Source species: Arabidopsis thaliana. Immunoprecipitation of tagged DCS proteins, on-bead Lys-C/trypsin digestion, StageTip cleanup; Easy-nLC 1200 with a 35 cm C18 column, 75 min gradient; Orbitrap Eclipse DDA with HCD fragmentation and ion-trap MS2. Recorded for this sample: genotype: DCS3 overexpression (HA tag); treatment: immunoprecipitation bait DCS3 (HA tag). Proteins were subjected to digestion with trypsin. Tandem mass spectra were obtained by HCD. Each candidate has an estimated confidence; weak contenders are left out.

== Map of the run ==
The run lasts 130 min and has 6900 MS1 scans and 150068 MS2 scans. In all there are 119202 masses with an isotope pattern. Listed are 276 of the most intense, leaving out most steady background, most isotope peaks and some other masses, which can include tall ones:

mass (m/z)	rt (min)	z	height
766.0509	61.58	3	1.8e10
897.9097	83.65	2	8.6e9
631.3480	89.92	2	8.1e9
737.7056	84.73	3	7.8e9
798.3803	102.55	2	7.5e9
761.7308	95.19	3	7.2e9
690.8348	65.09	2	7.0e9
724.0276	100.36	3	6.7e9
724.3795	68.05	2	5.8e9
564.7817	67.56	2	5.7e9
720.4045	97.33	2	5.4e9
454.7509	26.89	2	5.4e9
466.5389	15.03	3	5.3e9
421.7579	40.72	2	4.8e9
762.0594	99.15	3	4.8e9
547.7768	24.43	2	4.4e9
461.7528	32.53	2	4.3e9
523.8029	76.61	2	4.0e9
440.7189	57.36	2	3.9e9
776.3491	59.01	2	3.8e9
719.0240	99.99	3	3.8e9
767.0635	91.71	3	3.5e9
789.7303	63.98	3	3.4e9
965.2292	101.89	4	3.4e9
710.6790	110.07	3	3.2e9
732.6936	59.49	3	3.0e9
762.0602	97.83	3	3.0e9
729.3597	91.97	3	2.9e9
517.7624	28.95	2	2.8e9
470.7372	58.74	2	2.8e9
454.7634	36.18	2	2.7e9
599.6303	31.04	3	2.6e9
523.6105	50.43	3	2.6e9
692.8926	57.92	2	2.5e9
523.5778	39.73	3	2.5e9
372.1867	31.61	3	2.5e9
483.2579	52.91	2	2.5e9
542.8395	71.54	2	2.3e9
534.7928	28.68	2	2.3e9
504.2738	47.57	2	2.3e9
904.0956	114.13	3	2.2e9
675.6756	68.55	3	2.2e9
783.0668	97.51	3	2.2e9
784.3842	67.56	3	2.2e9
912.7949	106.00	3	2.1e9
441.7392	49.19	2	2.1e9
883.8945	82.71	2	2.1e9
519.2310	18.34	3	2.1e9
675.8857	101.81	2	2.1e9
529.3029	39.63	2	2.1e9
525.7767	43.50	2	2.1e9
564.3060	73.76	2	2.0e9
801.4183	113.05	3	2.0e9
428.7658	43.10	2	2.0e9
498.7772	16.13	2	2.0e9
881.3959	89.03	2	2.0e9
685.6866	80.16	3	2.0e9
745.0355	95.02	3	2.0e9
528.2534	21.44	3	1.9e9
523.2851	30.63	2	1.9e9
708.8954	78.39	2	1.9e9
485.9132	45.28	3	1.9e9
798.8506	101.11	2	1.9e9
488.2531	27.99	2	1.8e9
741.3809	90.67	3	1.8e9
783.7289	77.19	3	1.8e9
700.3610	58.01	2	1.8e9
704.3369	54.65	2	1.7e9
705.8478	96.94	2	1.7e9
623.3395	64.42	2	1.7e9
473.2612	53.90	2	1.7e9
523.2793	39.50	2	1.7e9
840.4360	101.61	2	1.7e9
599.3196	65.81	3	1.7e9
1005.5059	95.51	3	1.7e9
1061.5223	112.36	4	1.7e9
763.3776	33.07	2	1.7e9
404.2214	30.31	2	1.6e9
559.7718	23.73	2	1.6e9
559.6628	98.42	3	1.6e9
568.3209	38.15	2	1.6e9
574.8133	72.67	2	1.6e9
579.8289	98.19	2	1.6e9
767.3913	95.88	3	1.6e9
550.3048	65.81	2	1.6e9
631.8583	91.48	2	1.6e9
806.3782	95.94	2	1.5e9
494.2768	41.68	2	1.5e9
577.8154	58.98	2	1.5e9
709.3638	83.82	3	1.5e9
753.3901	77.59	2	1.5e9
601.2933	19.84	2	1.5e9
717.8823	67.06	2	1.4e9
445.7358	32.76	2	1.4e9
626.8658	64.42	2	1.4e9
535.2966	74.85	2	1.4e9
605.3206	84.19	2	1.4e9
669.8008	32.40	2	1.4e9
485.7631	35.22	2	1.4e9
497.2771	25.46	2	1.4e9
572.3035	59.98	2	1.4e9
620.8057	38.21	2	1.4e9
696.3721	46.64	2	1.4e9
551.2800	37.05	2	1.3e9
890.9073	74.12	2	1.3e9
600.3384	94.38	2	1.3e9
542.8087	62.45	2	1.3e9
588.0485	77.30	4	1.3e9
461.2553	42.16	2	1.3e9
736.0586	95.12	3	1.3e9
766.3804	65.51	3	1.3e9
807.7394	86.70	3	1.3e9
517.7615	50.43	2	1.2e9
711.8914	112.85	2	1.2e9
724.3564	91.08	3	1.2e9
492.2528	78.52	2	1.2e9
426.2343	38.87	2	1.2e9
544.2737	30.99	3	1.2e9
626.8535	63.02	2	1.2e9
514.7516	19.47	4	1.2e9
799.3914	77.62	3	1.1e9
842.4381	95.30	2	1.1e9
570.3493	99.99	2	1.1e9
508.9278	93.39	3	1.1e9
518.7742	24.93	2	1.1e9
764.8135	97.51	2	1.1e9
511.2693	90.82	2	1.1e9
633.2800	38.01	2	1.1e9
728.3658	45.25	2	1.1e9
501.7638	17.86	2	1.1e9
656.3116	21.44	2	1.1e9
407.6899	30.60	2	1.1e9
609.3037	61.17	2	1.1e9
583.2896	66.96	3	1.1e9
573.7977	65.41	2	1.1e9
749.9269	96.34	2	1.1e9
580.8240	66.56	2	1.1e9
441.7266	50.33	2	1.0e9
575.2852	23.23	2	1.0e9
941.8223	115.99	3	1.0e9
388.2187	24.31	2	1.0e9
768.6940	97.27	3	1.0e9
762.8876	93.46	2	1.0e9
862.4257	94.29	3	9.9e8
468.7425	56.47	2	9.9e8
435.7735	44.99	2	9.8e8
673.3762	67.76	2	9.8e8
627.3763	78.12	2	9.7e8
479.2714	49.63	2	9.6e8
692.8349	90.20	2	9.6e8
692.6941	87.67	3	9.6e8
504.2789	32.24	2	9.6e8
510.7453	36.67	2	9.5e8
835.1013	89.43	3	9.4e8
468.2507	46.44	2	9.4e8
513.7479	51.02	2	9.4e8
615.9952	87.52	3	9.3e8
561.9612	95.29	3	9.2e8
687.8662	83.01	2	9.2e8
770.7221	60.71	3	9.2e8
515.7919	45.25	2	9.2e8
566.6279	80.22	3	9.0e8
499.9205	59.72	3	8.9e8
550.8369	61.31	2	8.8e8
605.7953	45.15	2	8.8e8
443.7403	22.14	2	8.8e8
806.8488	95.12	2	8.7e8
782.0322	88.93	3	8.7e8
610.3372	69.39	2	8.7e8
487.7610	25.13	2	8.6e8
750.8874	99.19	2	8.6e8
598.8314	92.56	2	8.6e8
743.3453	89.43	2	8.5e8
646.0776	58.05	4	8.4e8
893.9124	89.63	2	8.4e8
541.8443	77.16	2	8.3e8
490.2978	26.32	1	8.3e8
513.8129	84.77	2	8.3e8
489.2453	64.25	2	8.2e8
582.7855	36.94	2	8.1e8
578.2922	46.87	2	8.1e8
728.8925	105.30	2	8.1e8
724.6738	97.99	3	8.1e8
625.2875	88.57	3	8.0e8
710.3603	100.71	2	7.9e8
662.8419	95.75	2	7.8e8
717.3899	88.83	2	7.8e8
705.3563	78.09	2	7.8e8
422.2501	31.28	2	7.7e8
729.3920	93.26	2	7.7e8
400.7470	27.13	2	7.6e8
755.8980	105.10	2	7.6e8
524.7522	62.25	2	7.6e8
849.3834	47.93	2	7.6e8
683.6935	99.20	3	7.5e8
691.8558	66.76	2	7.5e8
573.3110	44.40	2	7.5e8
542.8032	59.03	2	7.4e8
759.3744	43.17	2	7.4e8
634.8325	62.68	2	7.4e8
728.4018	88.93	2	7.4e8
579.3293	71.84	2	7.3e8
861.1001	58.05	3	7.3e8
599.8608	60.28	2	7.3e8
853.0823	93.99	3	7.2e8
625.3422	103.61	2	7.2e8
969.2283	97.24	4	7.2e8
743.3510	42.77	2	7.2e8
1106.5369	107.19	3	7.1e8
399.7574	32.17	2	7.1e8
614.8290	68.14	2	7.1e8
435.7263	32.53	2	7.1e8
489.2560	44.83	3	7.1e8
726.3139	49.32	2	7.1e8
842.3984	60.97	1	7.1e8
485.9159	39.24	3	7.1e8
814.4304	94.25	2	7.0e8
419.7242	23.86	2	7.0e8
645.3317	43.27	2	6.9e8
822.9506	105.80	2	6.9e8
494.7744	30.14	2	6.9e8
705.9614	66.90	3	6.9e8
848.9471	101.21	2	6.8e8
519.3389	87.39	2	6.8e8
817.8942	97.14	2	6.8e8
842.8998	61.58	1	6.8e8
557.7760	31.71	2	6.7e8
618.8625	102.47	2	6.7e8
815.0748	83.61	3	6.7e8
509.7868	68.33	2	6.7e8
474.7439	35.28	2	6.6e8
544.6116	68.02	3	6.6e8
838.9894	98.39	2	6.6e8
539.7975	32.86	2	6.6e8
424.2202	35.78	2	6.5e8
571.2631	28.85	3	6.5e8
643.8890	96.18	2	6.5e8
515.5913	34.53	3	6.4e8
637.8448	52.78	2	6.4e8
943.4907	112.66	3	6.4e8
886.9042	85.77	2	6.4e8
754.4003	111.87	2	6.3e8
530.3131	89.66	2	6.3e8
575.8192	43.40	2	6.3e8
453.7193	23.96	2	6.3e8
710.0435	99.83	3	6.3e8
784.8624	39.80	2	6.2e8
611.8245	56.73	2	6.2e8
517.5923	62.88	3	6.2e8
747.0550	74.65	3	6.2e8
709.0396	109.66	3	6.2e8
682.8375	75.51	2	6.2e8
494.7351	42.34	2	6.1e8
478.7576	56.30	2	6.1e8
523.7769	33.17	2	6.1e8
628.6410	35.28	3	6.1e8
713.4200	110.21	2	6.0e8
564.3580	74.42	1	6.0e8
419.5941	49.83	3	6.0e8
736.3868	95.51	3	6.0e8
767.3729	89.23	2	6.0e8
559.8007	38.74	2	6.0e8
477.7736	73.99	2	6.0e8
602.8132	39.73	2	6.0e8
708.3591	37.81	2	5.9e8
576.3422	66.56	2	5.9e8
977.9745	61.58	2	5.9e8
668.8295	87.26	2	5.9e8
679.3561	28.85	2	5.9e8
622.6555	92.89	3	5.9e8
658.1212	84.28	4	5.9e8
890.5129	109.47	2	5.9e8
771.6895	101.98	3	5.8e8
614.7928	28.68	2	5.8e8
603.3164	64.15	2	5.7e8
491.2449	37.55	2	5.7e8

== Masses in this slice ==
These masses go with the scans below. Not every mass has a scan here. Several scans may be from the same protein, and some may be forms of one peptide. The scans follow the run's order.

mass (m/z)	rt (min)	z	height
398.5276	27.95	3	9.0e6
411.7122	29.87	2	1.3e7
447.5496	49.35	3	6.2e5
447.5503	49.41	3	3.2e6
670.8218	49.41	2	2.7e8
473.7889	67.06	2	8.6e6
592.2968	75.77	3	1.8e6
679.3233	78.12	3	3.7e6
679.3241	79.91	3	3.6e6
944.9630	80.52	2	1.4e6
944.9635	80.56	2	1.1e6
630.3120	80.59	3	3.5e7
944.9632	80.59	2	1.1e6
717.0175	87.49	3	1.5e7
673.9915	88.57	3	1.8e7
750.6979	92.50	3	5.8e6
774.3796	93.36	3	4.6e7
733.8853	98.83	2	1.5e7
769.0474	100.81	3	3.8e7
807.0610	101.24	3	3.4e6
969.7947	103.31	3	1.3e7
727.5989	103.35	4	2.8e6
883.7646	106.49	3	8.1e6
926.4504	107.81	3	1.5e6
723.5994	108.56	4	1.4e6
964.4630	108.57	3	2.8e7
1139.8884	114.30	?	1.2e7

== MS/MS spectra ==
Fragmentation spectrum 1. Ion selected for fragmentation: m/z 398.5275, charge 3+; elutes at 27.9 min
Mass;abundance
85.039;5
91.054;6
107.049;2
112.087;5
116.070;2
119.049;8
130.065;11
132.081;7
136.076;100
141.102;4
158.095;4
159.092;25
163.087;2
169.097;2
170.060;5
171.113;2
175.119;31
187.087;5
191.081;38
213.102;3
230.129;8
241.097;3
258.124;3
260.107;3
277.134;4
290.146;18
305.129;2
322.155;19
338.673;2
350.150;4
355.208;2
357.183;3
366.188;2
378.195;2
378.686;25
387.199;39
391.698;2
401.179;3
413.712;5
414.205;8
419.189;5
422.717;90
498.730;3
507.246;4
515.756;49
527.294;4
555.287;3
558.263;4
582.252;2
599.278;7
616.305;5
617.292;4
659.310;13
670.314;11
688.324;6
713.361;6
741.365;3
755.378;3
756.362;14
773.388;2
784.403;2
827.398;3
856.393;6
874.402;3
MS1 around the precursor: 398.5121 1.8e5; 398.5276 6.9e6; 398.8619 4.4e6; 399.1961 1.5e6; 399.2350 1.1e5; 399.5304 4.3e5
Call: YWAPTREDR
Reliability: 99%
Peak labels: 136.076: Imm-Y; 422.717: y7++; 515.756: y8++; 387.199: y6++; 175.119: y1; 378.686: y6-NH3++; 159.092: Imm-W; 322.155: a2; 290.146: y2; 756.362: y6-NH3; 659.310: y5-NH3; 230.129: int. WA-CO; 414.205: y7-NH3++; 599.278: int. PTRED; 413.712: y7-H2O++; 419.189: y3; 112.087: Imm-R-NH3; 350.150: b2; 507.246: y8-NH3++; 558.263: y4-NH3; 141.102: int. AP-CO; 827.398: y7-NH3; 258.124: int. WA; 755.378: y6-H2O; 401.179: y3-H2O; 773.388: y6; 169.097: int. AP; 338.673: y5++; 355.208: int. PTR; 378.195: y6-H2O++

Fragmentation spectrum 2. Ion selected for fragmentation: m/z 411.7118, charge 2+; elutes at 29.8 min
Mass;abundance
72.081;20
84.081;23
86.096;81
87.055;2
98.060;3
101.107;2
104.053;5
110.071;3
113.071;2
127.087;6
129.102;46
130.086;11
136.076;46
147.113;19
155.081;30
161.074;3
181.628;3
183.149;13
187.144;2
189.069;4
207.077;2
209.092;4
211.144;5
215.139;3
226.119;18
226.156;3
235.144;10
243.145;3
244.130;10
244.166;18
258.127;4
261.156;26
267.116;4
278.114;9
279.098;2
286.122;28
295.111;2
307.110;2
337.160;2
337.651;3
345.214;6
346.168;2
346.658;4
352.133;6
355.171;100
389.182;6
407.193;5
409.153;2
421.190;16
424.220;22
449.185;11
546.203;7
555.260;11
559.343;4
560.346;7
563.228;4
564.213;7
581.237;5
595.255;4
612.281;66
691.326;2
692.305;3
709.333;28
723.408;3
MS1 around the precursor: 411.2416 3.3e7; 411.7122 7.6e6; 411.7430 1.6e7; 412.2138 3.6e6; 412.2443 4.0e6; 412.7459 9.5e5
Call: LPGMYNK
Reliability: 99%
Peak labels: 355.171: y6++; 86.096: Imm-L/I; 612.281: y5; 129.102: y1-H2O; 136.076: Imm-Y; 155.081: int. PG; 709.333: y6; 286.122: int. PGM; 261.156: y2; 84.081: Imm-K-NH3; 424.220: y3; 147.113: y1; 183.149: a2; 555.260: y4; 130.086: y1-NH3; 449.185: int. PGMY; 244.130: y2-NH3; 278.114: int. YN; 352.133: int. GMY; 127.087: int. PG-CO; 104.053: Imm-M; 407.193: y3-NH3; 211.144: b2; 346.658: y6-NH3++; 563.228: int. PGMYN; 189.069: int. GM; 595.255: y5-NH3; 267.116: int. MY-CO; 243.145: y2-H2O; 161.074: int. GM-CO; 692.305: y6-NH3; 87.055: Imm-N; 101.107: Imm-K; 295.111: int. MY; 409.153: int. MYN

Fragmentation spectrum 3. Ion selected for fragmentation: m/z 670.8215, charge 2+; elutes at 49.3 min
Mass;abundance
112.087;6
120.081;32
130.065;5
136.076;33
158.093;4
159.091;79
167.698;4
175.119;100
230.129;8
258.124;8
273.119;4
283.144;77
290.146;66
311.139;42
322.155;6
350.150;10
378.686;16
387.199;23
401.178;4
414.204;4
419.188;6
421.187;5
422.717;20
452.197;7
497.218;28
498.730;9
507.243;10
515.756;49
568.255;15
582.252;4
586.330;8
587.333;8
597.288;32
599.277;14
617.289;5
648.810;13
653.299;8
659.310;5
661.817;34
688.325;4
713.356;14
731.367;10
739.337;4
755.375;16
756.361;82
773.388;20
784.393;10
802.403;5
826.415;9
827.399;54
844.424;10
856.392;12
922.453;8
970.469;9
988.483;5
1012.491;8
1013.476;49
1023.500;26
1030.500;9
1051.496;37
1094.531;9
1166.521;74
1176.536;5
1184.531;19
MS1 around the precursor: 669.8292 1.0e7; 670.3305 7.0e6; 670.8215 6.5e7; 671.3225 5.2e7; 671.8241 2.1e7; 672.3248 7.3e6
Relative to scan 1, this peptide measures about 147.07 Da heavier. Recurring here: scan 1's y1, y2, y3, y6, y6++, y7++ and y8++. Shifted by that mass: scan 1's b2 to 497.218 (b3 here).
Call: FYWAPTREDR
Reliability: 99%
Peak labels: 175.119: y1; 756.361: y6-NH3; 159.091: Imm-W; 283.144: a2; 1166.521: b9; 290.146: y2; 827.399: y7-NH3; 1013.476: y8-NH3; 515.756: y8++; 311.139: b2; 1051.496: b8; 661.817: precursor-H2O++; 136.076: Imm-Y; 120.081: Imm-F; 597.288: y9++; 497.218: b3; 1023.500: a8; 387.199: y6++; 422.717: y7++; 773.388: y6; 755.375: y6-H2O; 378.686: y6-NH3++; 568.255: b4; 599.277: int. PTRED; 844.424: y7; 350.150: int. YW; 507.243: y8-NH3++; 826.415: y7-H2O; 1030.500: y8; 258.124: int. WA; 922.453: b7; 1012.491: y8-H2O; 230.129: int. WA-CO; 112.087: Imm-R-NH3; 322.155: int. YW-CO; 419.188: y3; 1176.536: y9-NH3; 659.310: y5-NH3; 421.187: int. YWA; 158.093: y1-NH3; 414.204: y7-NH3++; 273.119: y2-NH3; 401.178: y3-H2O

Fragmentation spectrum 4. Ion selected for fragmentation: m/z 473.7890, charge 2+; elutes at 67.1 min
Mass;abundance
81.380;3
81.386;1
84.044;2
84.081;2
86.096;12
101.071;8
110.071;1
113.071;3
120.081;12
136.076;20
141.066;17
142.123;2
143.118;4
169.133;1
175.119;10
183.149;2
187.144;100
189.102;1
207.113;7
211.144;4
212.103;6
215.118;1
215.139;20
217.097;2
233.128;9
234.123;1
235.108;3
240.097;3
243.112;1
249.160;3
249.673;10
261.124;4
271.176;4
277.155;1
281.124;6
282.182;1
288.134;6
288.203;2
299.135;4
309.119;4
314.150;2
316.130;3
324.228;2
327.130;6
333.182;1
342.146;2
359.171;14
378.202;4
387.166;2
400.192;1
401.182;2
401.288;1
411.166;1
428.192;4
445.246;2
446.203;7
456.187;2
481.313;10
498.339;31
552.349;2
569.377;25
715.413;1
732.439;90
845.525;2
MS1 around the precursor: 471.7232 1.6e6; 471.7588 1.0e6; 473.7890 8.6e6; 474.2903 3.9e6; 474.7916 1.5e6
Call: TLYAPLIR
Reliability: 99%
Peak labels: 187.144: a2; 732.439: y6; 498.339: y4; 569.377: y5; 136.076: Imm-Y; 215.139: b2; 86.096: Imm-L/I; 249.673: y4++; 481.313: y4-NH3; 175.119: y1; 207.113: int. YA-CO; 211.144: int. PL; 378.202: b3; 271.176: y2-NH3; 249.160: int. LY-CO; 235.108: int. YA; 324.228: int. PLI; 183.149: int. PL-CO; 552.349: y5-NH3; 288.203: y2; 845.525: y7; 445.246: int. LYAP; 401.288: y3; 277.155: int. LY; 715.413: y6-NH3; 282.182: int. APL

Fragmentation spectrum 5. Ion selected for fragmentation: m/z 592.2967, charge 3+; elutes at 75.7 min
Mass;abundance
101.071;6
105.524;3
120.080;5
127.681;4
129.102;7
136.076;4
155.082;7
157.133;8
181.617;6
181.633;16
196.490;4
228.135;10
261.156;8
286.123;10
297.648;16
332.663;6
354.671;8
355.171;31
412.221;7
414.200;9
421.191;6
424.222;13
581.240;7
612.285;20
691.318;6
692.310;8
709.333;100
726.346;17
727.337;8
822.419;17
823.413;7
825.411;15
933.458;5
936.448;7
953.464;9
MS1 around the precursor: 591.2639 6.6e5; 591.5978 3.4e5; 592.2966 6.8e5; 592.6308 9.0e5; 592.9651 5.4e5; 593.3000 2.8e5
Against scan 2, this peptide measures about 952.46 Da heavier. The peaks in common include scan 2's y2, y3, y5, y6 and y6++.
Call: IADNPTNVQLPGMYNK
Reliability: 99%
Peak labels: 709.333: y6; 355.171: y6++; 612.285: y5; 726.346: b7; 822.419: y7; 825.411: b8; 424.222: y3; 228.135: int. VQ; 286.123: int. PGM; 953.464: b9; 414.200: b4; 157.133: a2; 261.156: y2; 692.310: y6-NH3; 129.102: y1-H2O; 936.448: b9-NH3; 155.082: int. PG; 412.221: int. PTNV; 101.071: Imm-Q; 933.458: y8-NH3; 136.076: Imm-Y

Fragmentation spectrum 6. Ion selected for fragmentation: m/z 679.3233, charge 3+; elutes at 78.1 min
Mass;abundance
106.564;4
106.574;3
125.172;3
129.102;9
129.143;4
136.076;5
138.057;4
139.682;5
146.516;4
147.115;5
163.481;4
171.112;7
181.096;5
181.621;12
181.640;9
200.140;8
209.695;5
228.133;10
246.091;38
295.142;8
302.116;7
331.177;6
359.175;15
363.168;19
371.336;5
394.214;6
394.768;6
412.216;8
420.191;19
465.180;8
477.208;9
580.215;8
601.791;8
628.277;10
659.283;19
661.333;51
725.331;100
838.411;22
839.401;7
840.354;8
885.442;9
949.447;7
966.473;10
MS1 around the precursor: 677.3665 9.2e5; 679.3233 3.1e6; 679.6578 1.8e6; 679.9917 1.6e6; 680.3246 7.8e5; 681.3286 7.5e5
Call: MNIADNPTNVQLPGM[+15.9949]YNK
Reliability: 90%
Peak labels: 725.331: y6; 661.333: y6-CH4SO; 246.091: b2; 838.411: y7; 659.283: b6; 363.168: y6++; 359.175: b3; 966.473: y8; 228.133: int. NI; 628.277: y5; 129.102: y1-H2O; 412.216: int. PTNV; 200.140: int. NI-CO; 840.354: b8-NH3; 465.180: int. PGM[+15.9949]Y; 302.116: int. PGM[+15.9949]; 839.401: y15++; 949.447: y8-NH3; 331.177: a3; 147.115: y1; 136.076: Imm-Y

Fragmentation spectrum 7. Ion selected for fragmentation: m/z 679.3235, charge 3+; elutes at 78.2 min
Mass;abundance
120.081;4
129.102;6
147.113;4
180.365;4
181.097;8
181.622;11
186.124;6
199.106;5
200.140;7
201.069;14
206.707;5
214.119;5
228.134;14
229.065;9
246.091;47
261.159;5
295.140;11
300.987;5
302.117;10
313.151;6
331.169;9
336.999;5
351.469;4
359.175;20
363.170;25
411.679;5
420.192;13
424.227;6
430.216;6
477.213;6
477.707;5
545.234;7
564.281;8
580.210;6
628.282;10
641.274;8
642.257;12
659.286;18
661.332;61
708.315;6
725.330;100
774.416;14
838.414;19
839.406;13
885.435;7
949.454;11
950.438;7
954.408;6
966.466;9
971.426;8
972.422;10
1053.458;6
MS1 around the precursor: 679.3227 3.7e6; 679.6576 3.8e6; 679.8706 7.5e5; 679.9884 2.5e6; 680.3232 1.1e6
Same precursor as scan 6 and at about the same time. Shared peaks include that scan's b6, y1, y5, y6, y6++, y7, y8 and y15++.
Call: MNIADNPTNVQLPGM[+15.9949]YNK
Reliability: 95%
Peak labels: 725.330: y6; 661.332: y6-CH4SO; 246.091: b2; 363.170: y6++; 359.175: b3; 838.414: y7; 659.286: b6; 228.134: int. NI; 774.416: y7-CH4SO; 839.406: y15++; 642.257: b6-NH3; 949.454: y8-NH3; 295.140: int. NPT-H2O; 302.117: int. PGM[+15.9949]; 972.422: b9 isotope; 628.282: y5; 966.466: y8; 229.065: b2-NH3; 331.169: y6-CH4SO++; 641.274: b6-H2O; 564.281: y5-CH4SO; 971.426: b9; 181.097: int. PT-H2O; 545.234: b5; 200.140: int. NI-CO; 708.315: y6-NH3; 424.227: y3; 954.408: b9-NH3; 186.124: int. NV-CO; 430.216: b4; 129.102: y1-H2O; 313.151: int. NPT; 1053.458: b10-NH3; 214.119: int. NV; 261.159: y2; 199.106: int. PT; 147.113: y1

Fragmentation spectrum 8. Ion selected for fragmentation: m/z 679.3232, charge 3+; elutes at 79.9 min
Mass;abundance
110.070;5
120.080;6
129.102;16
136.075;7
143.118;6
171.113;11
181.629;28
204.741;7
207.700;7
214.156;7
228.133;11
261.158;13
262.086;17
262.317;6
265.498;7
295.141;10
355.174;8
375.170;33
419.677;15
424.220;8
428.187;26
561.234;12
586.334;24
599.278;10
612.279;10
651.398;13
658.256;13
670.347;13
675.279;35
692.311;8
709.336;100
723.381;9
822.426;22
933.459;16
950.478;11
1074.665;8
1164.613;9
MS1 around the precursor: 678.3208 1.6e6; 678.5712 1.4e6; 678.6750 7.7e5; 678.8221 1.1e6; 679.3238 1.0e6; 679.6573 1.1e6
Against scan 5, the neutral mass is about 261.08 Da heavier. Shared peaks include scan 5's y2, y3, y5, y6, y6++ and y7. Moved by the same mass: scan 5's b4 to 675.279 (b6 here).
Call: M[+15.9949]NIADNPTNVQLPGMYNK
Reliability: 99%
Peak labels: 709.336: y6; 675.279: b6; 375.170: b3; 822.426: y7; 262.086: b2; 933.459: y8-NH3; 129.102: y1-H2O; 261.158: y2; 658.256: b6-NH3; 561.234: b5; 950.478: y8; 228.133: int. NI; 612.279: y5; 424.220: y3; 355.174: y6++; 692.311: y6-NH3; 136.075: Imm-Y

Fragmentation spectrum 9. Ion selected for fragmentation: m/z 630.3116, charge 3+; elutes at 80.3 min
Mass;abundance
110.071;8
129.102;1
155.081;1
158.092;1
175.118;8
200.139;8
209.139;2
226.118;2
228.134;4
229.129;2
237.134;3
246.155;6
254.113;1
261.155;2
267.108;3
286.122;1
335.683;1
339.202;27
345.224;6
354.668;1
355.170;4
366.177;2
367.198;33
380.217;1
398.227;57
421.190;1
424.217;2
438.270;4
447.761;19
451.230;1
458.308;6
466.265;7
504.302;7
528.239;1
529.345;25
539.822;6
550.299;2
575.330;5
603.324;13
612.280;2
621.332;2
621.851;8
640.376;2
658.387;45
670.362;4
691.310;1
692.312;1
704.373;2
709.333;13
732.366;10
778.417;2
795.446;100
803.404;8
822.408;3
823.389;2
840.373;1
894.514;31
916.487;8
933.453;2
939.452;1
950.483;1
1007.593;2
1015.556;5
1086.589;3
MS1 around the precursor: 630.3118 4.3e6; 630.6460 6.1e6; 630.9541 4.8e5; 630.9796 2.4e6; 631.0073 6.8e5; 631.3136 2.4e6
Against scan 5, this peptide measures about 114.04 Da heavier. The peaks in common include that scan's y2, y3, y5, y6, y6++ and y7. Shifted by that mass: scan 5's b4 to 528.239 (b5 here), b8 to 939.452 (b9 here).
Call: NIADNPTNVQLPGMYNK
Reliability: 90%
Peak labels: 709.333: y6; 200.139: a2; 228.134: b2; 355.170: y6++; 822.408: y7; 424.217: y3; 261.155: y2; 933.453: y8-NH3; 612.280: y5; 692.312: y6-NH3; 528.239: b5; 939.452: b9; 950.483: y8; 129.102: y1-H2O

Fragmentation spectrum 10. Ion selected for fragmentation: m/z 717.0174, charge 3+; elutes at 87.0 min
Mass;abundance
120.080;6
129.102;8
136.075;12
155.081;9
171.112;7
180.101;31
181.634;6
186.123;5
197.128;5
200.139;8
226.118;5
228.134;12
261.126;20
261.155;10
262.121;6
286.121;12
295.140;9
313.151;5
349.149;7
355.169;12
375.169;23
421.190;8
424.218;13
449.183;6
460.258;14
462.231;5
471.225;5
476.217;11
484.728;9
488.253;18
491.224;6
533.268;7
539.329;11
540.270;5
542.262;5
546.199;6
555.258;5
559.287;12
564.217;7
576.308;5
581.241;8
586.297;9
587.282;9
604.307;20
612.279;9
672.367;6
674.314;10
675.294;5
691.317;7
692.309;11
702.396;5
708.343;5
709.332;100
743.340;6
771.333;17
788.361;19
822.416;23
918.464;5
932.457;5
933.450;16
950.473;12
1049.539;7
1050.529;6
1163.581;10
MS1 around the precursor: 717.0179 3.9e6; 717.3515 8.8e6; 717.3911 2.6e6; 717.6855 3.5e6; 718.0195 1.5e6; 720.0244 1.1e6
Against scan 8, this peptide measures about 113.08 Da heavier. Recurring here: scan 8's y2, y3, y5, y6, y6++, y7 and y8. Shifted by that mass: that scan's b2 to 375.169 (b3 here), b3 to 488.253 (b4 here), b5 to 674.314 (b6 here), b6 to 788.361 (b7 here).
Call: LM[+15.9949]NIADNPTNVQLPGMYNK
Reliability: 99%
Peak labels: 709.332: y6; 375.169: b3; 822.416: y7; 261.126: b2; 788.361: b7; 488.253: b4; 771.333: b7-NH3; 933.450: y8-NH3; 460.258: a4; 424.218: y3; 228.134: int. NI; 559.287: b5; 286.121: int. PGM; 950.473: y8; 355.169: y6++; 136.075: Imm-Y; 692.309: y6-NH3; 1163.581: y10; 674.314: b6; 261.155: y2; 295.140: int. NPT-H2O; 155.081: int. PG; 612.279: y5; 129.102: y1-H2O; 200.139: int. NI-CO; 1049.539: y9; 449.183: int. PGMY; 313.151: int. NPT; 555.258: y4; 197.128: b2-CH4SO; 471.225: b4-NH3; 542.262: b5-NH3

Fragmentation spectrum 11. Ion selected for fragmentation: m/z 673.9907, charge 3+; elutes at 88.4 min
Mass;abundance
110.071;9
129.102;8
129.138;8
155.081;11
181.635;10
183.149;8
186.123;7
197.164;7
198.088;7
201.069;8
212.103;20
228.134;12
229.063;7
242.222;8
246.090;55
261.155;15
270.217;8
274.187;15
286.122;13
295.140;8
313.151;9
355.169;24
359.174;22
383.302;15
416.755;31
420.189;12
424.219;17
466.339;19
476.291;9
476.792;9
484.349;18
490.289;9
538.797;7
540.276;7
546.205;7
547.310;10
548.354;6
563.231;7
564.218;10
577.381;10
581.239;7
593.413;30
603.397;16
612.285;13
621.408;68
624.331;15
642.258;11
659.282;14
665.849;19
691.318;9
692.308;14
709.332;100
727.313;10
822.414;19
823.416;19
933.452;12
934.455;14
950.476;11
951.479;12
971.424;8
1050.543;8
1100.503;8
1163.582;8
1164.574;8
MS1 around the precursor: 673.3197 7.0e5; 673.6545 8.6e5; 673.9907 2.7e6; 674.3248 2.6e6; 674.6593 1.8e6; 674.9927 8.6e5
Compared with scan 8, this peptide measures about 16.00 Da lighter. Shared peaks include scan 8's y2, y3, y5, y6, y6++, y7 and y8. Moved by the same mass: scan 8's b2 to 246.090, b3 to 359.174, b6 to 659.282.
Call: MNIADNPTNVQLPGMYNK
Reliability: 99%
Peak labels: 709.332: y6; 246.090: b2; 355.169: y6++; 359.174: b3; 823.416: y7 isotope; 822.414: y7; 424.219: y3; 261.155: y2; 659.282: b6; 692.308: y6-NH3; 286.122: int. PGM; 612.285: y5; 951.479: y8 isotope; 933.452: y8-NH3; 642.258: b6-NH3; 950.476: y8; 313.151: int. NPT; 129.102: y1-H2O; 295.140: int. NPT-H2O; 1163.582: y10; 971.424: b9; 229.063: b2-NH3; 540.276: int. PTNVQ; 563.231: int. PGMYN

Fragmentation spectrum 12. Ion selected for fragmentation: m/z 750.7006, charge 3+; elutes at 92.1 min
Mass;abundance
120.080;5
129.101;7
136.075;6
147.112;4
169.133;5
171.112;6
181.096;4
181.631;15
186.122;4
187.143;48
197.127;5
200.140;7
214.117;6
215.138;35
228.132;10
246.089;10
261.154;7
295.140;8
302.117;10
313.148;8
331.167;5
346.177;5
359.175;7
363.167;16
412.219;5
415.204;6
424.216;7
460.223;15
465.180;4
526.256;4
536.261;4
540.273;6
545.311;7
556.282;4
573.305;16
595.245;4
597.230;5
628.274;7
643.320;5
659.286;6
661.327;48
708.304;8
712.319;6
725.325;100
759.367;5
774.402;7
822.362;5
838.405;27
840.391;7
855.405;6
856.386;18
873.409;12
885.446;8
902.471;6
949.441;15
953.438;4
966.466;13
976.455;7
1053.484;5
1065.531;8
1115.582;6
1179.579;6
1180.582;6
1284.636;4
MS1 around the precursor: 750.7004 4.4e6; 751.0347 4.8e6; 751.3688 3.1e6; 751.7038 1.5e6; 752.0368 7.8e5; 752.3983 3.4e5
Against scan 7, the neutral mass is about 214.13 Da heavier. The peaks in common include scan 7's y1, y2, y3, y5, y6, y6++, y7 and y8. Shifted by that mass: scan 7's b2 to 460.223 (b4 here), b3 to 573.305 (b5 here), b5 to 759.367 (b7 here), b6 to 873.409 (b8 here).
Call: TLMNIADNPTNVQLPGM[+15.9949]YNK
Reliability: 98%
Peak labels: 725.325: y6; 187.143: a2; 661.327: y6-CH4SO; 215.138: b2; 838.405: y7; 856.386: b8-NH3; 363.167: y6++; 573.305: b5; 949.441: y8-NH3; 460.223: b4; 966.466: y8; 873.409: b8; 228.132: int. NI; 246.089: int. MN; 302.117: int. PGM[+15.9949]; 1065.531: y9; 708.304: y6-NH3; 295.140: int. NPT-H2O; 313.148: int. NPT; 359.175: int. LMN; 129.101: y1-H2O; 424.216: y3; 628.274: y5; 200.140: int. NI-CO; 261.154: y2; 545.311: a5; 1115.582: y10-CH4SO; 902.471: y8-CH4SO; 1180.582: y10 isotope; 214.117: int. NV; 1179.579: y10; 540.273: int. PTNVQ; 855.405: b8-H2O; 136.075: Imm-Y; 412.219: int. PTNV; 759.367: b7; 331.167: y6-CH4SO++; 346.177: b3; 197.127: b2-H2O; 147.112: y1; 556.282: b5-NH3; 465.180: int. PGM[+15.9949]Y; 953.438: b9-NH3; 186.122: int. NV-CO

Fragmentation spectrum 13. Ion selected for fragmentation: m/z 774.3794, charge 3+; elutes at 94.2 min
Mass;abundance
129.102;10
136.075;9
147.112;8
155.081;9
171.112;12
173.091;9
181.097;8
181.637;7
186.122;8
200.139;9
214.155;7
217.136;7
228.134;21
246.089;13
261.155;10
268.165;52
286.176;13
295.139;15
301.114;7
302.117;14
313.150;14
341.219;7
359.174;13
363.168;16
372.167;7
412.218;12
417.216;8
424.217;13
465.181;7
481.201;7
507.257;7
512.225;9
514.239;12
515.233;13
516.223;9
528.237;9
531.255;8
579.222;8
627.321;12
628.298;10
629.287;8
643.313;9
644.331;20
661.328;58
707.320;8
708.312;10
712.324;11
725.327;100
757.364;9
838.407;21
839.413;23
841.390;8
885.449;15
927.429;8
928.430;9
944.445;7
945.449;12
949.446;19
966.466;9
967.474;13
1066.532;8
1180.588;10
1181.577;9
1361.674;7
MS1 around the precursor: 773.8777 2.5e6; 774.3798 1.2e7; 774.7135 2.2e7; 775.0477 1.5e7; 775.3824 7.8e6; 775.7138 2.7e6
Relative to scan 12, the neutral mass is about 71.04 Da heavier. Shared peaks include scan 12's y1, y2, y3, y6, y6++, y7 and y8. Shifted by that mass: scan 12's b2 to 286.176 (b3 here), b3 to 417.216 (b4 here), b4 to 531.255 (b5 here), b5 to 644.331 (b6 here), b8 to 944.445 (b9 here).
Call: ATLMNIADNPTNVQLPGM[+15.9949]YNK
Reliability: 90%
Alternative assignments: ATLMNIADNPTNVQLP[+15.9949]GMYNK (10%)
The fragments leave the site open.
Peak labels (best match): 725.327: y6; 661.328: y6-CH4SO; 268.165: b3-H2O; 228.134: int. NI; 838.407: y7; 644.331: b6; 949.446: y8-NH3; 363.168: y6++; 295.139: int. NPT-H2O; 302.117: int. PGM[+15.9949]; 313.150: int. NPT; 286.176: b3; 359.174: int. LMN; 246.089: int. MN; 424.217: y3; 412.218: int. PTNV; 627.321: b6-NH3; 514.239: b5-NH3; 261.155: y2; 129.102: y1-H2O; 200.139: int. NI-CO; 966.466: y8; 928.430: b9-NH3 isotope; 155.081: b2-H2O; 173.091: b2; 136.075: Imm-Y; 531.255: b5; 147.112: y1; 417.216: b4; 579.222: int. PGM[+15.9949]YN; 927.429: b9-NH3; 944.445: b9; 301.114: int. ADN; 507.257: y4-CH4SO; 465.181: int. PGM[+15.9949]Y; 341.219: int. VQL

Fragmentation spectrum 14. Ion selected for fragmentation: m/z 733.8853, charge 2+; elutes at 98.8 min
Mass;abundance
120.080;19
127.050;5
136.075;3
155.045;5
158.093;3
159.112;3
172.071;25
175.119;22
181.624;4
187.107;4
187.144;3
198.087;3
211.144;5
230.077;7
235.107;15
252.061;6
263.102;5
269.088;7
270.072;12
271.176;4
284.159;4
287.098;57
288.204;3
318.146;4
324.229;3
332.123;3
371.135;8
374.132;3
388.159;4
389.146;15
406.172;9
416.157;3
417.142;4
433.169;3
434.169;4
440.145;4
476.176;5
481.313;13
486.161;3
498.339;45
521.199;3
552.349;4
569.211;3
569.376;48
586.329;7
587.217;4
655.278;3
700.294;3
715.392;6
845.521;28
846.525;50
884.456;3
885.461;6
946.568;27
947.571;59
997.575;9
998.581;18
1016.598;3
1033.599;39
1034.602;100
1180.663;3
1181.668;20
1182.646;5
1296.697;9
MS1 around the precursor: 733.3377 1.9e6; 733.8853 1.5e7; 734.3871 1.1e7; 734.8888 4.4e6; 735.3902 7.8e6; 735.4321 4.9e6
Compared with scan 4, the neutral mass is about 520.19 Da heavier. Shared peaks include that scan's y1, y2, y4, y5 and y7.
Call: GNDFSTLYAPLIR
Reliability: 99%
Peak labels: 287.098: b3; 569.376: y5; 498.339: y4; 1033.599: y9; 845.521: y7; 946.568: y8; 172.071: b2; 175.119: y1; 120.080: Imm-F; 235.107: int. FS; 481.313: y4-NH3; 270.072: b3-NH3; 406.172: a4; 230.077: int. ND; 269.088: b3-H2O; 211.144: int. PL; 155.045: b2-NH3; 263.102: int. DF; 271.176: y2-NH3; 417.142: b4-NH3; 552.349: y5-NH3; 434.169: b4; 136.075: Imm-Y; 288.204: y2; 324.229: int. PLI; 521.199: b5; 1180.663: y10; 416.157: b4-H2O; 158.093: y1-NH3

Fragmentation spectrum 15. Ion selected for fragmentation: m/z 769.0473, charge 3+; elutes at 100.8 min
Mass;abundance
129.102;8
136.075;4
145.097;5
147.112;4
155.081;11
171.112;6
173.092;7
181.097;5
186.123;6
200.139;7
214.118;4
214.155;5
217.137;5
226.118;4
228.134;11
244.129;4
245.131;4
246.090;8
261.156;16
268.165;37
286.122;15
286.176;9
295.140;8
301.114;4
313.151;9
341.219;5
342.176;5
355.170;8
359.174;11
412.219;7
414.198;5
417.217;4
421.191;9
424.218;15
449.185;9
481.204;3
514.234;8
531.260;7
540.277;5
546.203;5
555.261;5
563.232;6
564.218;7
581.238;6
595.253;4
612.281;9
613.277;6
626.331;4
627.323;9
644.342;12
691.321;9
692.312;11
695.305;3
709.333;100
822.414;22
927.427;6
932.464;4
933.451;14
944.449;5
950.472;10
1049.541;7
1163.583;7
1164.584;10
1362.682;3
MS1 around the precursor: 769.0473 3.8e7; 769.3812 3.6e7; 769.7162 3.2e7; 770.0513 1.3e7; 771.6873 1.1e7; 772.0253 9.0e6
Compared with scan 13, this peptide measures about 16.00 Da lighter. Recurring here: scan 13's b3, b4, b5, b6, b9, y1, y2 and y3. Shifted by that mass, divided by the ion's charge: that scan's y6 to 709.333, y6++ to 355.170, y7 to 822.414, y8 to 950.472.
Call: ATLMNIADNPTNVQLPGMYNK
Reliability: 99%
Peak labels: 709.333: y6; 268.165: b3-H2O; 822.414: y7; 261.156: y2; 424.218: y3; 286.122: int. PGM; 933.451: y8-NH3; 644.342: b6; 692.312: y6-NH3; 155.081: b2-H2O; 228.134: int. NI; 359.174: int. LMN; 1164.584: y10 isotope; 950.472: y8; 612.281: y5; 313.151: int. NPT; 449.185: int. PGMY; 286.176: b3; 627.323: b6-NH3; 355.170: y6++; 514.234: b5-NH3; 129.102: y1-H2O; 295.140: int. NPT-H2O; 246.090: int. MN; 1163.583: y10; 173.092: b2; 531.260: b5; 200.139: int. NI-CO; 1049.541: y9; 412.219: int. PTNV; 563.232: int. PGMYN; 927.427: b9-NH3; 186.123: int. NV-CO; 944.449: b9; 540.277: int. PTNVQ; 145.097: a2; 555.261: y4; 217.137: int. LM-CO; 342.176: int. NVQ; 341.219: int. VQL; 414.198: int. NIAD; 301.114: int. ADN; 136.075: Imm-Y; 626.331: b6-H2O; 147.112: y1; 245.131: int. LM; 417.217: b4; 244.129: y2-NH3; 595.253: y5-NH3; 214.118: int. NV

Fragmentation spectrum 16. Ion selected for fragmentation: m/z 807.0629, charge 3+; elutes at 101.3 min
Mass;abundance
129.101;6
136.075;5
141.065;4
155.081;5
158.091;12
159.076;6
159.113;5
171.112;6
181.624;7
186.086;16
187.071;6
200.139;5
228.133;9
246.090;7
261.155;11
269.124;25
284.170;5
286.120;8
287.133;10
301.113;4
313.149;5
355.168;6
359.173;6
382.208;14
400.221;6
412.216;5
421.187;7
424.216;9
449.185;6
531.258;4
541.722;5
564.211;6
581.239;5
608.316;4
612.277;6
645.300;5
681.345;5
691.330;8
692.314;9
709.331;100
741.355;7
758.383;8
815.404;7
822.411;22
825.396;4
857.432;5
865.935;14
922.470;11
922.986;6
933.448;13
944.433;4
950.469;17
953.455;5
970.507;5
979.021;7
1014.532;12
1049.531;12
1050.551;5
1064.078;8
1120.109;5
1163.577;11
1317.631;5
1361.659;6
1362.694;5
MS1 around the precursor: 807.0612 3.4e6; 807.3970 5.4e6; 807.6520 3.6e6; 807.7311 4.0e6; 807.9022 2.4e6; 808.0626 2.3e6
Against scan 15, this peptide measures about 114.05 Da heavier. The peaks in common include that scan's y3, y5, y6, y6++, y7, y8, y9 and y10. Shifted by that mass: scan 15's b2 to 287.133 (b3 here), b3 to 400.221 (b4 here), b4 to 531.258 (b5 here), b5 to 645.300 (b6 here), b6 to 758.383 (b7 here).
Call: NATLMNIADNPTNVQLPGMYNK
Reliability: 99%
Peak labels: 709.331: y6; 269.124: b3-H2O; 822.411: y7; 950.469: y8; 186.086: b2; 382.208: b4-H2O; 933.448: y8-NH3; 158.091: a2; 1049.531: y9; 261.155: y2; 1163.577: y10; 287.133: b3; 228.133: int. NI; 424.216: y3; 692.314: y6-NH3; 758.383: b7; 286.120: int. PGM; 246.090: int. MN; 741.355: b7-NH3; 359.173: int. LMN; 159.076: int. AD-CO; 1361.659: y12; 129.101: y1-H2O; 355.168: y6++; 612.277: y5; 449.185: int. PGMY; 400.221: b4; 187.071: int. AD; 681.345: y12++; 200.139: int. NI-CO; 136.075: Imm-Y; 313.149: int. NPT; 155.081: int. PG; 412.216: int. PTNV; 645.300: b6; 531.258: b5; 944.433: b9; 301.113: int. ADN

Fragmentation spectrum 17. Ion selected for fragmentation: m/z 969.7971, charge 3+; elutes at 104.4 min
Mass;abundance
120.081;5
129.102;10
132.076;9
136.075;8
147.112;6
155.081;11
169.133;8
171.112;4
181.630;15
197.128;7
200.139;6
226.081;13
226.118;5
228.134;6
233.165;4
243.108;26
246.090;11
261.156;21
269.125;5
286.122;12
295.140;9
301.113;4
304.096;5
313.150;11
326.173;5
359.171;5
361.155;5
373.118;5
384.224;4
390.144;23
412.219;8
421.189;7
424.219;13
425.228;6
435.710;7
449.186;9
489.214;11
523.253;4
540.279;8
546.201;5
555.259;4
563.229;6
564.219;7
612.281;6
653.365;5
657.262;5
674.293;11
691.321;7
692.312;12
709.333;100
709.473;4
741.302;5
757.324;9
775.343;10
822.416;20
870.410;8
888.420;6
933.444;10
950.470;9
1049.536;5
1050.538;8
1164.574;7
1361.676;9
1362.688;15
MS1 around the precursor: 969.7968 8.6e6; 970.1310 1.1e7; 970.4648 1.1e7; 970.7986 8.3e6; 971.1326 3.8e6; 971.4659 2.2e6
Relative to scan 13, the neutral mass is about 586.25 Da heavier. The peaks in common include scan 13's y1, y2 and y3.
Call: NQM[+15.9949]VNATLMNIADNPTNVQLPGMYNK
Reliability: 99%
Peak labels: 709.333: y6; 243.108: b2; 390.144: b3; 261.156: y2; 822.416: y7; 424.219: y3; 226.081: b2-NH3; 692.312: y6-NH3; 286.122: int. PGM; 674.293: b6; 313.150: int. NPT; 489.214: b4; 155.081: int. PG; 246.090: int. MN; 129.102: y1-H2O; 933.444: y8-NH3; 775.343: b7; 950.470: y8; 449.186: int. PGMY; 757.324: b7-H2O; 1361.676: y12; 295.140: int. NPT-H2O; 870.410: b8-H2O; 136.075: Imm-Y; 540.279: int. PTNVQ; 412.219: int. PTNV; 200.139: int. NI-CO; 147.112: y1; 563.229: int. PGMYN; 612.281: y5; 228.134: int. NI; 888.420: b8; 373.118: b3-NH3; 657.262: b6-NH3; 653.365: int. PTNVQL; 1049.536: y9; 361.155: int. M[+15.9949]VN; 359.171: int. LMN; 555.259: y4; 301.113: int. ADN

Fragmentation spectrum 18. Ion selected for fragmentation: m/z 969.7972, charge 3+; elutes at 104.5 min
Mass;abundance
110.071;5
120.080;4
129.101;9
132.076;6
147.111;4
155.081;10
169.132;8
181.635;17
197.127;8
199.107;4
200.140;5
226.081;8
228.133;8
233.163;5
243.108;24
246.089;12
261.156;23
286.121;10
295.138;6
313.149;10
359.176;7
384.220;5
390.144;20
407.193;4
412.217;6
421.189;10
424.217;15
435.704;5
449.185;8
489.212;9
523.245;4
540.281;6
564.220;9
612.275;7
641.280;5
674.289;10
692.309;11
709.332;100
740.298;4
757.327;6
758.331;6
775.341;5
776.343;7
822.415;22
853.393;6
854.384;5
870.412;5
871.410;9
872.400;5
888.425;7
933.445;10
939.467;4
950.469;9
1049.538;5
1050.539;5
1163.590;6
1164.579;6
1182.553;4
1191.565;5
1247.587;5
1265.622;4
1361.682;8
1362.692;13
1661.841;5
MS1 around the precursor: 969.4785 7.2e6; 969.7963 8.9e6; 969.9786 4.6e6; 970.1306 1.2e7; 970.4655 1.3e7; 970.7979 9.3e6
Same precursor as scan 17 and at about the same time. Shared peaks include that scan's y2, y3, y5, y6, y7, y8, y9 and y12.
Call: NQM[+15.9949]VNATLMNIADNPTNVQLPGMYNK
Reliability: 99%
Peak labels: 709.332: y6; 243.108: b2; 261.156: y2; 822.415: y7; 390.144: b3; 424.217: y3; 246.089: int. MN; 692.309: y6-NH3; 313.149: int. NPT; 674.289: b6; 155.081: int. PG; 933.445: y8-NH3; 286.121: int. PGM; 950.469: y8; 129.101: y1-H2O; 489.212: b4; 871.410: b8-NH3; 449.185: int. PGMY; 226.081: b2-NH3; 1361.682: y12; 228.133: int. NI; 612.275: y5; 359.176: int. LMN; 888.425: b8; 412.217: int. PTNV; 295.138: int. NPT-H2O; 757.327: b7-H2O; 1163.590: y10; 870.412: b8-H2O; 1247.587: y11-NH3; 1050.539: y9 isotope; 1049.538: y9; 775.341: b7; 200.140: int. NI-CO; 407.193: y3-NH3; 147.111: y1; 199.107: int. PT

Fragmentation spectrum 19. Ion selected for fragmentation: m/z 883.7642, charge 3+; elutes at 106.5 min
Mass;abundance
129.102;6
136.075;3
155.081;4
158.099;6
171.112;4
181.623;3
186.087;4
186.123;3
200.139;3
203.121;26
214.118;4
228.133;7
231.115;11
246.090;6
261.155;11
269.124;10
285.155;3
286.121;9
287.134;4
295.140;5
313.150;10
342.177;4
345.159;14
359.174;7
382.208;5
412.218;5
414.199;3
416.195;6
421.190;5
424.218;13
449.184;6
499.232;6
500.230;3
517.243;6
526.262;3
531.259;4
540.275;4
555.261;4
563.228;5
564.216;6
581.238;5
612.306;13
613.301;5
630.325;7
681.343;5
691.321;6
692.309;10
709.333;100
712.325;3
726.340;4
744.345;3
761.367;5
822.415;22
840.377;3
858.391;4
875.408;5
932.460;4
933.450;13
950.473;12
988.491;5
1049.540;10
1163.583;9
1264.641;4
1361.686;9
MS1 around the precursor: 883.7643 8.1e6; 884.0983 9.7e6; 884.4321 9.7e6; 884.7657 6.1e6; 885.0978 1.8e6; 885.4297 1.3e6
Against scan 16, the neutral mass is about 230.10 Da heavier. The peaks in common include scan 16's y3, y6, y7, y8, y9, y10, y12 and y12++. Shifted by that mass: scan 16's b2 to 416.195 (b4 here), b3 to 517.243 (b5 here), b4 to 630.325 (b6 here), b5 to 761.367 (b7 here), b6 to 875.408 (b8 here).
Call: MVNATLMNIADNPTNVQLPGMYNK
Reliability: 99%
Peak labels: 709.333: y6; 203.121: a2; 822.415: y7; 345.159: b3; 424.218: y3; 933.450: y8-NH3; 950.473: y8; 261.155: y2; 231.115: b2; 269.124: int. NAT-H2O; 1049.540: y9; 313.150: int. NPT; 692.309: y6-NH3; 1361.686: y12; 286.121: int. PGM; 1163.583: y10; 359.174: int. LMN; 630.325: b6; 228.133: int. NI; 517.243: b5; 416.195: b4; 499.232: b5-H2O; 449.184: int. PGMY; 129.102: y1-H2O; 246.090: int. MN; 613.301: b6-NH3; 988.491: b9; 761.367: b7; 295.140: int. NPT-H2O; 875.408: b8; 563.228: int. PGMYN; 412.218: int. PTNV; 681.343: y12++; 1264.641: y11; 540.275: int. PTNVQ; 155.081: int. PG; 555.261: y4; 287.134: int. NAT; 186.087: int. NA; 342.177: int. NVQ; 858.391: b8-NH3; 214.118: int. VN; 414.199: int. NIAD; 200.139: int. NI-CO; 744.345: b7-NH3; 186.123: int. VN-CO; 136.075: Imm-Y; 285.155: int. VNA

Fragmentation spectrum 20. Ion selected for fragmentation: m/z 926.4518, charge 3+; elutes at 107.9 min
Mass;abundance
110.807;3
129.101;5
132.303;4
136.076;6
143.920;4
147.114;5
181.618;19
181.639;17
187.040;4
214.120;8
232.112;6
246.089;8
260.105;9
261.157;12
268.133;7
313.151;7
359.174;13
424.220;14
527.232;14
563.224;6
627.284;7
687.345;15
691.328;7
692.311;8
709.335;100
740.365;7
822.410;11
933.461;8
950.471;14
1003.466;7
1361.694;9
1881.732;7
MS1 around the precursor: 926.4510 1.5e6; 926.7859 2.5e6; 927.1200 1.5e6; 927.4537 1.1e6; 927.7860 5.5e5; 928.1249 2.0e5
Relative to scan 19, the neutral mass is about 128.06 Da heavier. The peaks in common include scan 19's y2, y3, y6, y7, y8 and y12. Moved by the same mass: that scan's b2 to 359.174 (b3 here), b8 to 1003.466 (b9 here).
Call: QMVNATLMNIADNPTNVQLPGMYNK
Reliability: 90%
Peak labels: 709.335: y6; 950.471: y8; 527.232: b5-NH3; 424.220: y3; 359.174: b3; 261.157: y2; 822.410: y7; 260.105: b2; 1361.694: y12; 692.311: y6-NH3; 933.461: y8-NH3; 246.089: int. MN; 214.120: int. VN; 1003.466: b9; 740.365: b7-H2O; 627.284: b6-H2O; 313.151: int. NPT; 232.112: a2; 563.224: int. PGMYN; 136.076: Imm-Y; 129.101: y1-H2O; 147.114: y1

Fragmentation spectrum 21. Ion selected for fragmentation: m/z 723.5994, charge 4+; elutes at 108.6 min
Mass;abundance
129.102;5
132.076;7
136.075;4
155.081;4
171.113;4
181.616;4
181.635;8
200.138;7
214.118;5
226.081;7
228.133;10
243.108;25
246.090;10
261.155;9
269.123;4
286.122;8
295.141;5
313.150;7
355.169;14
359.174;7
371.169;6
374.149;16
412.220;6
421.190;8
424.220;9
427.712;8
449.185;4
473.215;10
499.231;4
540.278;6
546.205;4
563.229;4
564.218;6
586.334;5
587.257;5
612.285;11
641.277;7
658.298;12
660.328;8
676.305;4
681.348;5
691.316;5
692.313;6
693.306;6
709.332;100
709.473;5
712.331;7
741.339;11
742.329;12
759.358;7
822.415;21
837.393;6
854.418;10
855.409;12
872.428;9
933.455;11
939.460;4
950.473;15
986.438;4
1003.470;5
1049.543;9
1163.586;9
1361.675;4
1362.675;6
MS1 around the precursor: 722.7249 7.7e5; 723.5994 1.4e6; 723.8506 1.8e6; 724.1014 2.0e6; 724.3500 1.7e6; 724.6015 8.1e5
Against scan 17, this peptide measures about 16.00 Da lighter. The peaks in common include scan 17's y2, y3, y5, y6, y7, y8, y9 and y12. Shifted by that mass: scan 17's b3 to 374.149, b4 to 473.215, b6 to 658.298, b8 to 872.428.
Call: NQMVNATLMNIADNPTNVQLPGMYNK
Reliability: 99%
Peak labels: 709.332: y6; 243.108: b2; 822.415: y7; 374.149: b3; 950.473: y8; 355.169: y6++; 658.298: b6; 855.409: b8-NH3; 741.339: b7-H2O; 933.455: y8-NH3; 612.285: y5; 228.133: int. NI; 246.090: int. MN; 854.418: b8-H2O; 473.215: b4; 1049.543: y9; 424.220: y3; 261.155: y2; 872.428: b8; 1163.586: y10; 286.122: int. PGM; 226.081: b2-NH3; 641.277: b6-NH3; 200.138: int. NI-CO; 359.174: int. QMV; 313.150: int. NPT; 692.313: y6-NH3; 412.220: int. PTNV; 1362.675: y12 isotope; 540.278: int. PTNVQ; 295.141: int. NPT-H2O; 681.348: y12++; 1003.470: b9; 129.102: y1-H2O; 587.257: b5; 214.118: int. VN; 136.075: Imm-Y; 563.229: int. PGMYN; 155.081: int. PG; 1361.675: y12; 986.438: b9-NH3; 449.185: int. PGMY

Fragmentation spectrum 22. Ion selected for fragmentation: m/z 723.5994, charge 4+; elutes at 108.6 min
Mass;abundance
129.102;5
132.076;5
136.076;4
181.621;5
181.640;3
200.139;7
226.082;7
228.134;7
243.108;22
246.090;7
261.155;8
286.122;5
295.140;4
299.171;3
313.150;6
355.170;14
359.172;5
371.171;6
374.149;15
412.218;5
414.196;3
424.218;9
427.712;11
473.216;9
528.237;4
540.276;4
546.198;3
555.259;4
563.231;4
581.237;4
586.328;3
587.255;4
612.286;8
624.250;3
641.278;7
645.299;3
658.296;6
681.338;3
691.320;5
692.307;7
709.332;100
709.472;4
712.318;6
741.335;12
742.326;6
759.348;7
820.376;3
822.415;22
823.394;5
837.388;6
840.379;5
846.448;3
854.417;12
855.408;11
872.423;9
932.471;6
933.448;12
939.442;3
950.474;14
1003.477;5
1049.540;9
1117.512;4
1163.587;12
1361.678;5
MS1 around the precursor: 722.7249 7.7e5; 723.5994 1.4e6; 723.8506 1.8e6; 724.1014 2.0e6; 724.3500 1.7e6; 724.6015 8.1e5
Same precursor as scan 21 and at about the same time. Recurring here: that scan's y6, y6++, y7, y8, y9, y10, y12 and y12++.
Call: NQMVNATLMNIADNPTNVQLPGMYNK
Reliability: 99%
Peak labels: 709.332: y6; 822.415: y7; 243.108: b2; 374.149: b3; 950.474: y8; 355.170: y6++; 933.448: y8-NH3; 854.417: b8-H2O; 1163.587: y10; 741.335: b7-H2O; 855.408: b8-NH3; 473.216: b4; 872.423: b8; 1049.540: y9; 424.218: y3; 612.286: y5; 261.155: y2; 246.090: int. MN; 759.348: b7; 200.139: int. NI-CO; 228.134: int. NI; 692.307: y6-NH3; 226.082: b2-NH3; 313.150: int. NPT; 658.296: b6; 1003.477: b9; 359.172: int. QMV; 1361.678: y12; 412.218: int. PTNV; 129.102: y1-H2O; 286.122: int. PGM; 540.276: int. PTNVQ; 563.231: int. PGMYN; 1117.512: b10; 295.140: int. NPT-H2O; 555.259: y4; 587.255: b5; 136.076: Imm-Y; 681.338: y12++; 414.196: int. NIAD; 299.171: int. NIA

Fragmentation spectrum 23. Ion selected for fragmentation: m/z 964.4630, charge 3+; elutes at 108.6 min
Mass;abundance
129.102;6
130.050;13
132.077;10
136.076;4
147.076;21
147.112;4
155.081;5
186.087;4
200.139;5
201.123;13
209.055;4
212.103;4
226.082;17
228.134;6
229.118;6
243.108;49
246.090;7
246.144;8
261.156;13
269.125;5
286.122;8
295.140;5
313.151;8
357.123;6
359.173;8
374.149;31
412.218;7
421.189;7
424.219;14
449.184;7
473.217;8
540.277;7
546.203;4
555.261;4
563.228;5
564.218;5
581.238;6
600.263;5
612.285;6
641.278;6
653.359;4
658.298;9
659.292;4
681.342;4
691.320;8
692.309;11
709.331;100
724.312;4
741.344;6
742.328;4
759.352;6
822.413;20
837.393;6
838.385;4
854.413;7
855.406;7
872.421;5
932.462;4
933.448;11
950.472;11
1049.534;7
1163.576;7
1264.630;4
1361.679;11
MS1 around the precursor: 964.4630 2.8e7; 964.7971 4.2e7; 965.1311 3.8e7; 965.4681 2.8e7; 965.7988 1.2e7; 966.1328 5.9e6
Same neutral mass as scan 21, in a different charge state and at about the same time. The peaks in common include that scan's y5, y6, y7, y8, y9, y10, y12 and y12++.
Call: NQMVNATLMNIADNPTNVQLPGMYNK
Reliability: 99%
Peak labels: 709.331: y6; 243.108: b2; 374.149: b3; 822.413: y7; 226.082: b2-NH3; 424.219: y3; 261.156: y2; 692.309: y6-NH3; 933.448: y8-NH3; 950.472: y8; 1361.679: y12; 658.298: b6; 473.217: b4; 286.122: int. PGM; 359.173: int. QMV; 313.151: int. NPT; 412.218: int. PTNV; 246.090: int. MN; 1163.576: y10; 449.184: int. PGMY; 540.277: int. PTNVQ; 854.413: b8-H2O; 1049.534: y9; 855.406: b8-NH3; 129.102: y1-H2O; 357.123: b3-NH3; 612.285: y5; 741.344: b7-H2O; 228.134: int. NI; 759.352: b7; 641.278: b6-NH3; 155.081: int. PG; 563.228: int. PGMYN; 872.421: b8; 200.139: int. NI-CO; 295.140: int. NPT-H2O; 212.103: int. NP; 742.328: b7-NH3; 136.076: Imm-Y; 681.342: y12++; 186.087: int. NA; 653.359: int. PTNVQL; 555.261: y4; 147.112: y1; 1264.630: y11

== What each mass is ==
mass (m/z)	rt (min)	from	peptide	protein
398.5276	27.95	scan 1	YWAPTREDR	RCA
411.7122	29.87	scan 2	LPGMYNK	RCA
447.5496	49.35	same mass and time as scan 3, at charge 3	FYWAPTREDR	RCA
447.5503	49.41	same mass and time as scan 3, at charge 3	FYWAPTREDR	RCA
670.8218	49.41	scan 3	FYWAPTREDR	RCA
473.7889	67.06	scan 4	TLYAPLIR	RCA
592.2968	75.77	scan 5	IADNPTNVQLPGMYNK	RCA
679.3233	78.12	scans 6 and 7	MNIADNPTNVQLPGM[+15.9949]YNK	RCA
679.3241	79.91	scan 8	M[+15.9949]NIADNPTNVQLPGMYNK	RCA
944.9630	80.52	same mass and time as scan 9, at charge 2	NIADNPTNVQLPGMYNK	RCA
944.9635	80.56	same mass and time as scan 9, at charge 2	NIADNPTNVQLPGMYNK	RCA
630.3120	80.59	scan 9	NIADNPTNVQLPGMYNK	RCA
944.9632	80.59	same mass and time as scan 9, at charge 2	NIADNPTNVQLPGMYNK	RCA
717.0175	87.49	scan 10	LM[+15.9949]NIADNPTNVQLPGMYNK	RCA
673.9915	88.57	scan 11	MNIADNPTNVQLPGMYNK	RCA
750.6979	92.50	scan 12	TLMNIADNPTNVQLPGM[+15.9949]YNK	RCA
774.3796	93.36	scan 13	ATLMNIADNPTNVQLPGM[+15.9949]YNK (site uncertain)	RCA
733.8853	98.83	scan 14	GNDFSTLYAPLIR	RCA
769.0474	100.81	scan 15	ATLMNIADNPTNVQLPGMYNK	RCA
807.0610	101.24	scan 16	NATLMNIADNPTNVQLPGMYNK	RCA
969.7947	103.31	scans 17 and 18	NQM[+15.9949]VNATLMNIADNPTNVQLPGMYNK	RCA
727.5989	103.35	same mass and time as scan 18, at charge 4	NQM[+15.9949]VNATLMNIADNPTNVQLPGMYNK	RCA
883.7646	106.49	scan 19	MVNATLMNIADNPTNVQLPGMYNK	RCA
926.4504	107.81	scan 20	QMVNATLMNIADNPTNVQLPGMYNK	RCA
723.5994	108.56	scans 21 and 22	NQMVNATLMNIADNPTNVQLPGMYNK	RCA
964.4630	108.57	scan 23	NQMVNATLMNIADNPTNVQLPGMYNK	RCA
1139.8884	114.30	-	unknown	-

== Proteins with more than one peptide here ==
- Scans 1, 2, 3, 4, 5, 6, 7, 8, 9, 10, 11, 12, 13, 14, 15, 16, 17, 18, 19, 20, 21, 22 and 23: 15 peptides of Ribulose bisphosphate carboxylase/oxygenase activase, chloroplastic (RCA, P10896). These scans cover residues 247-272, 284-296 and 303-312 of its 474 residues.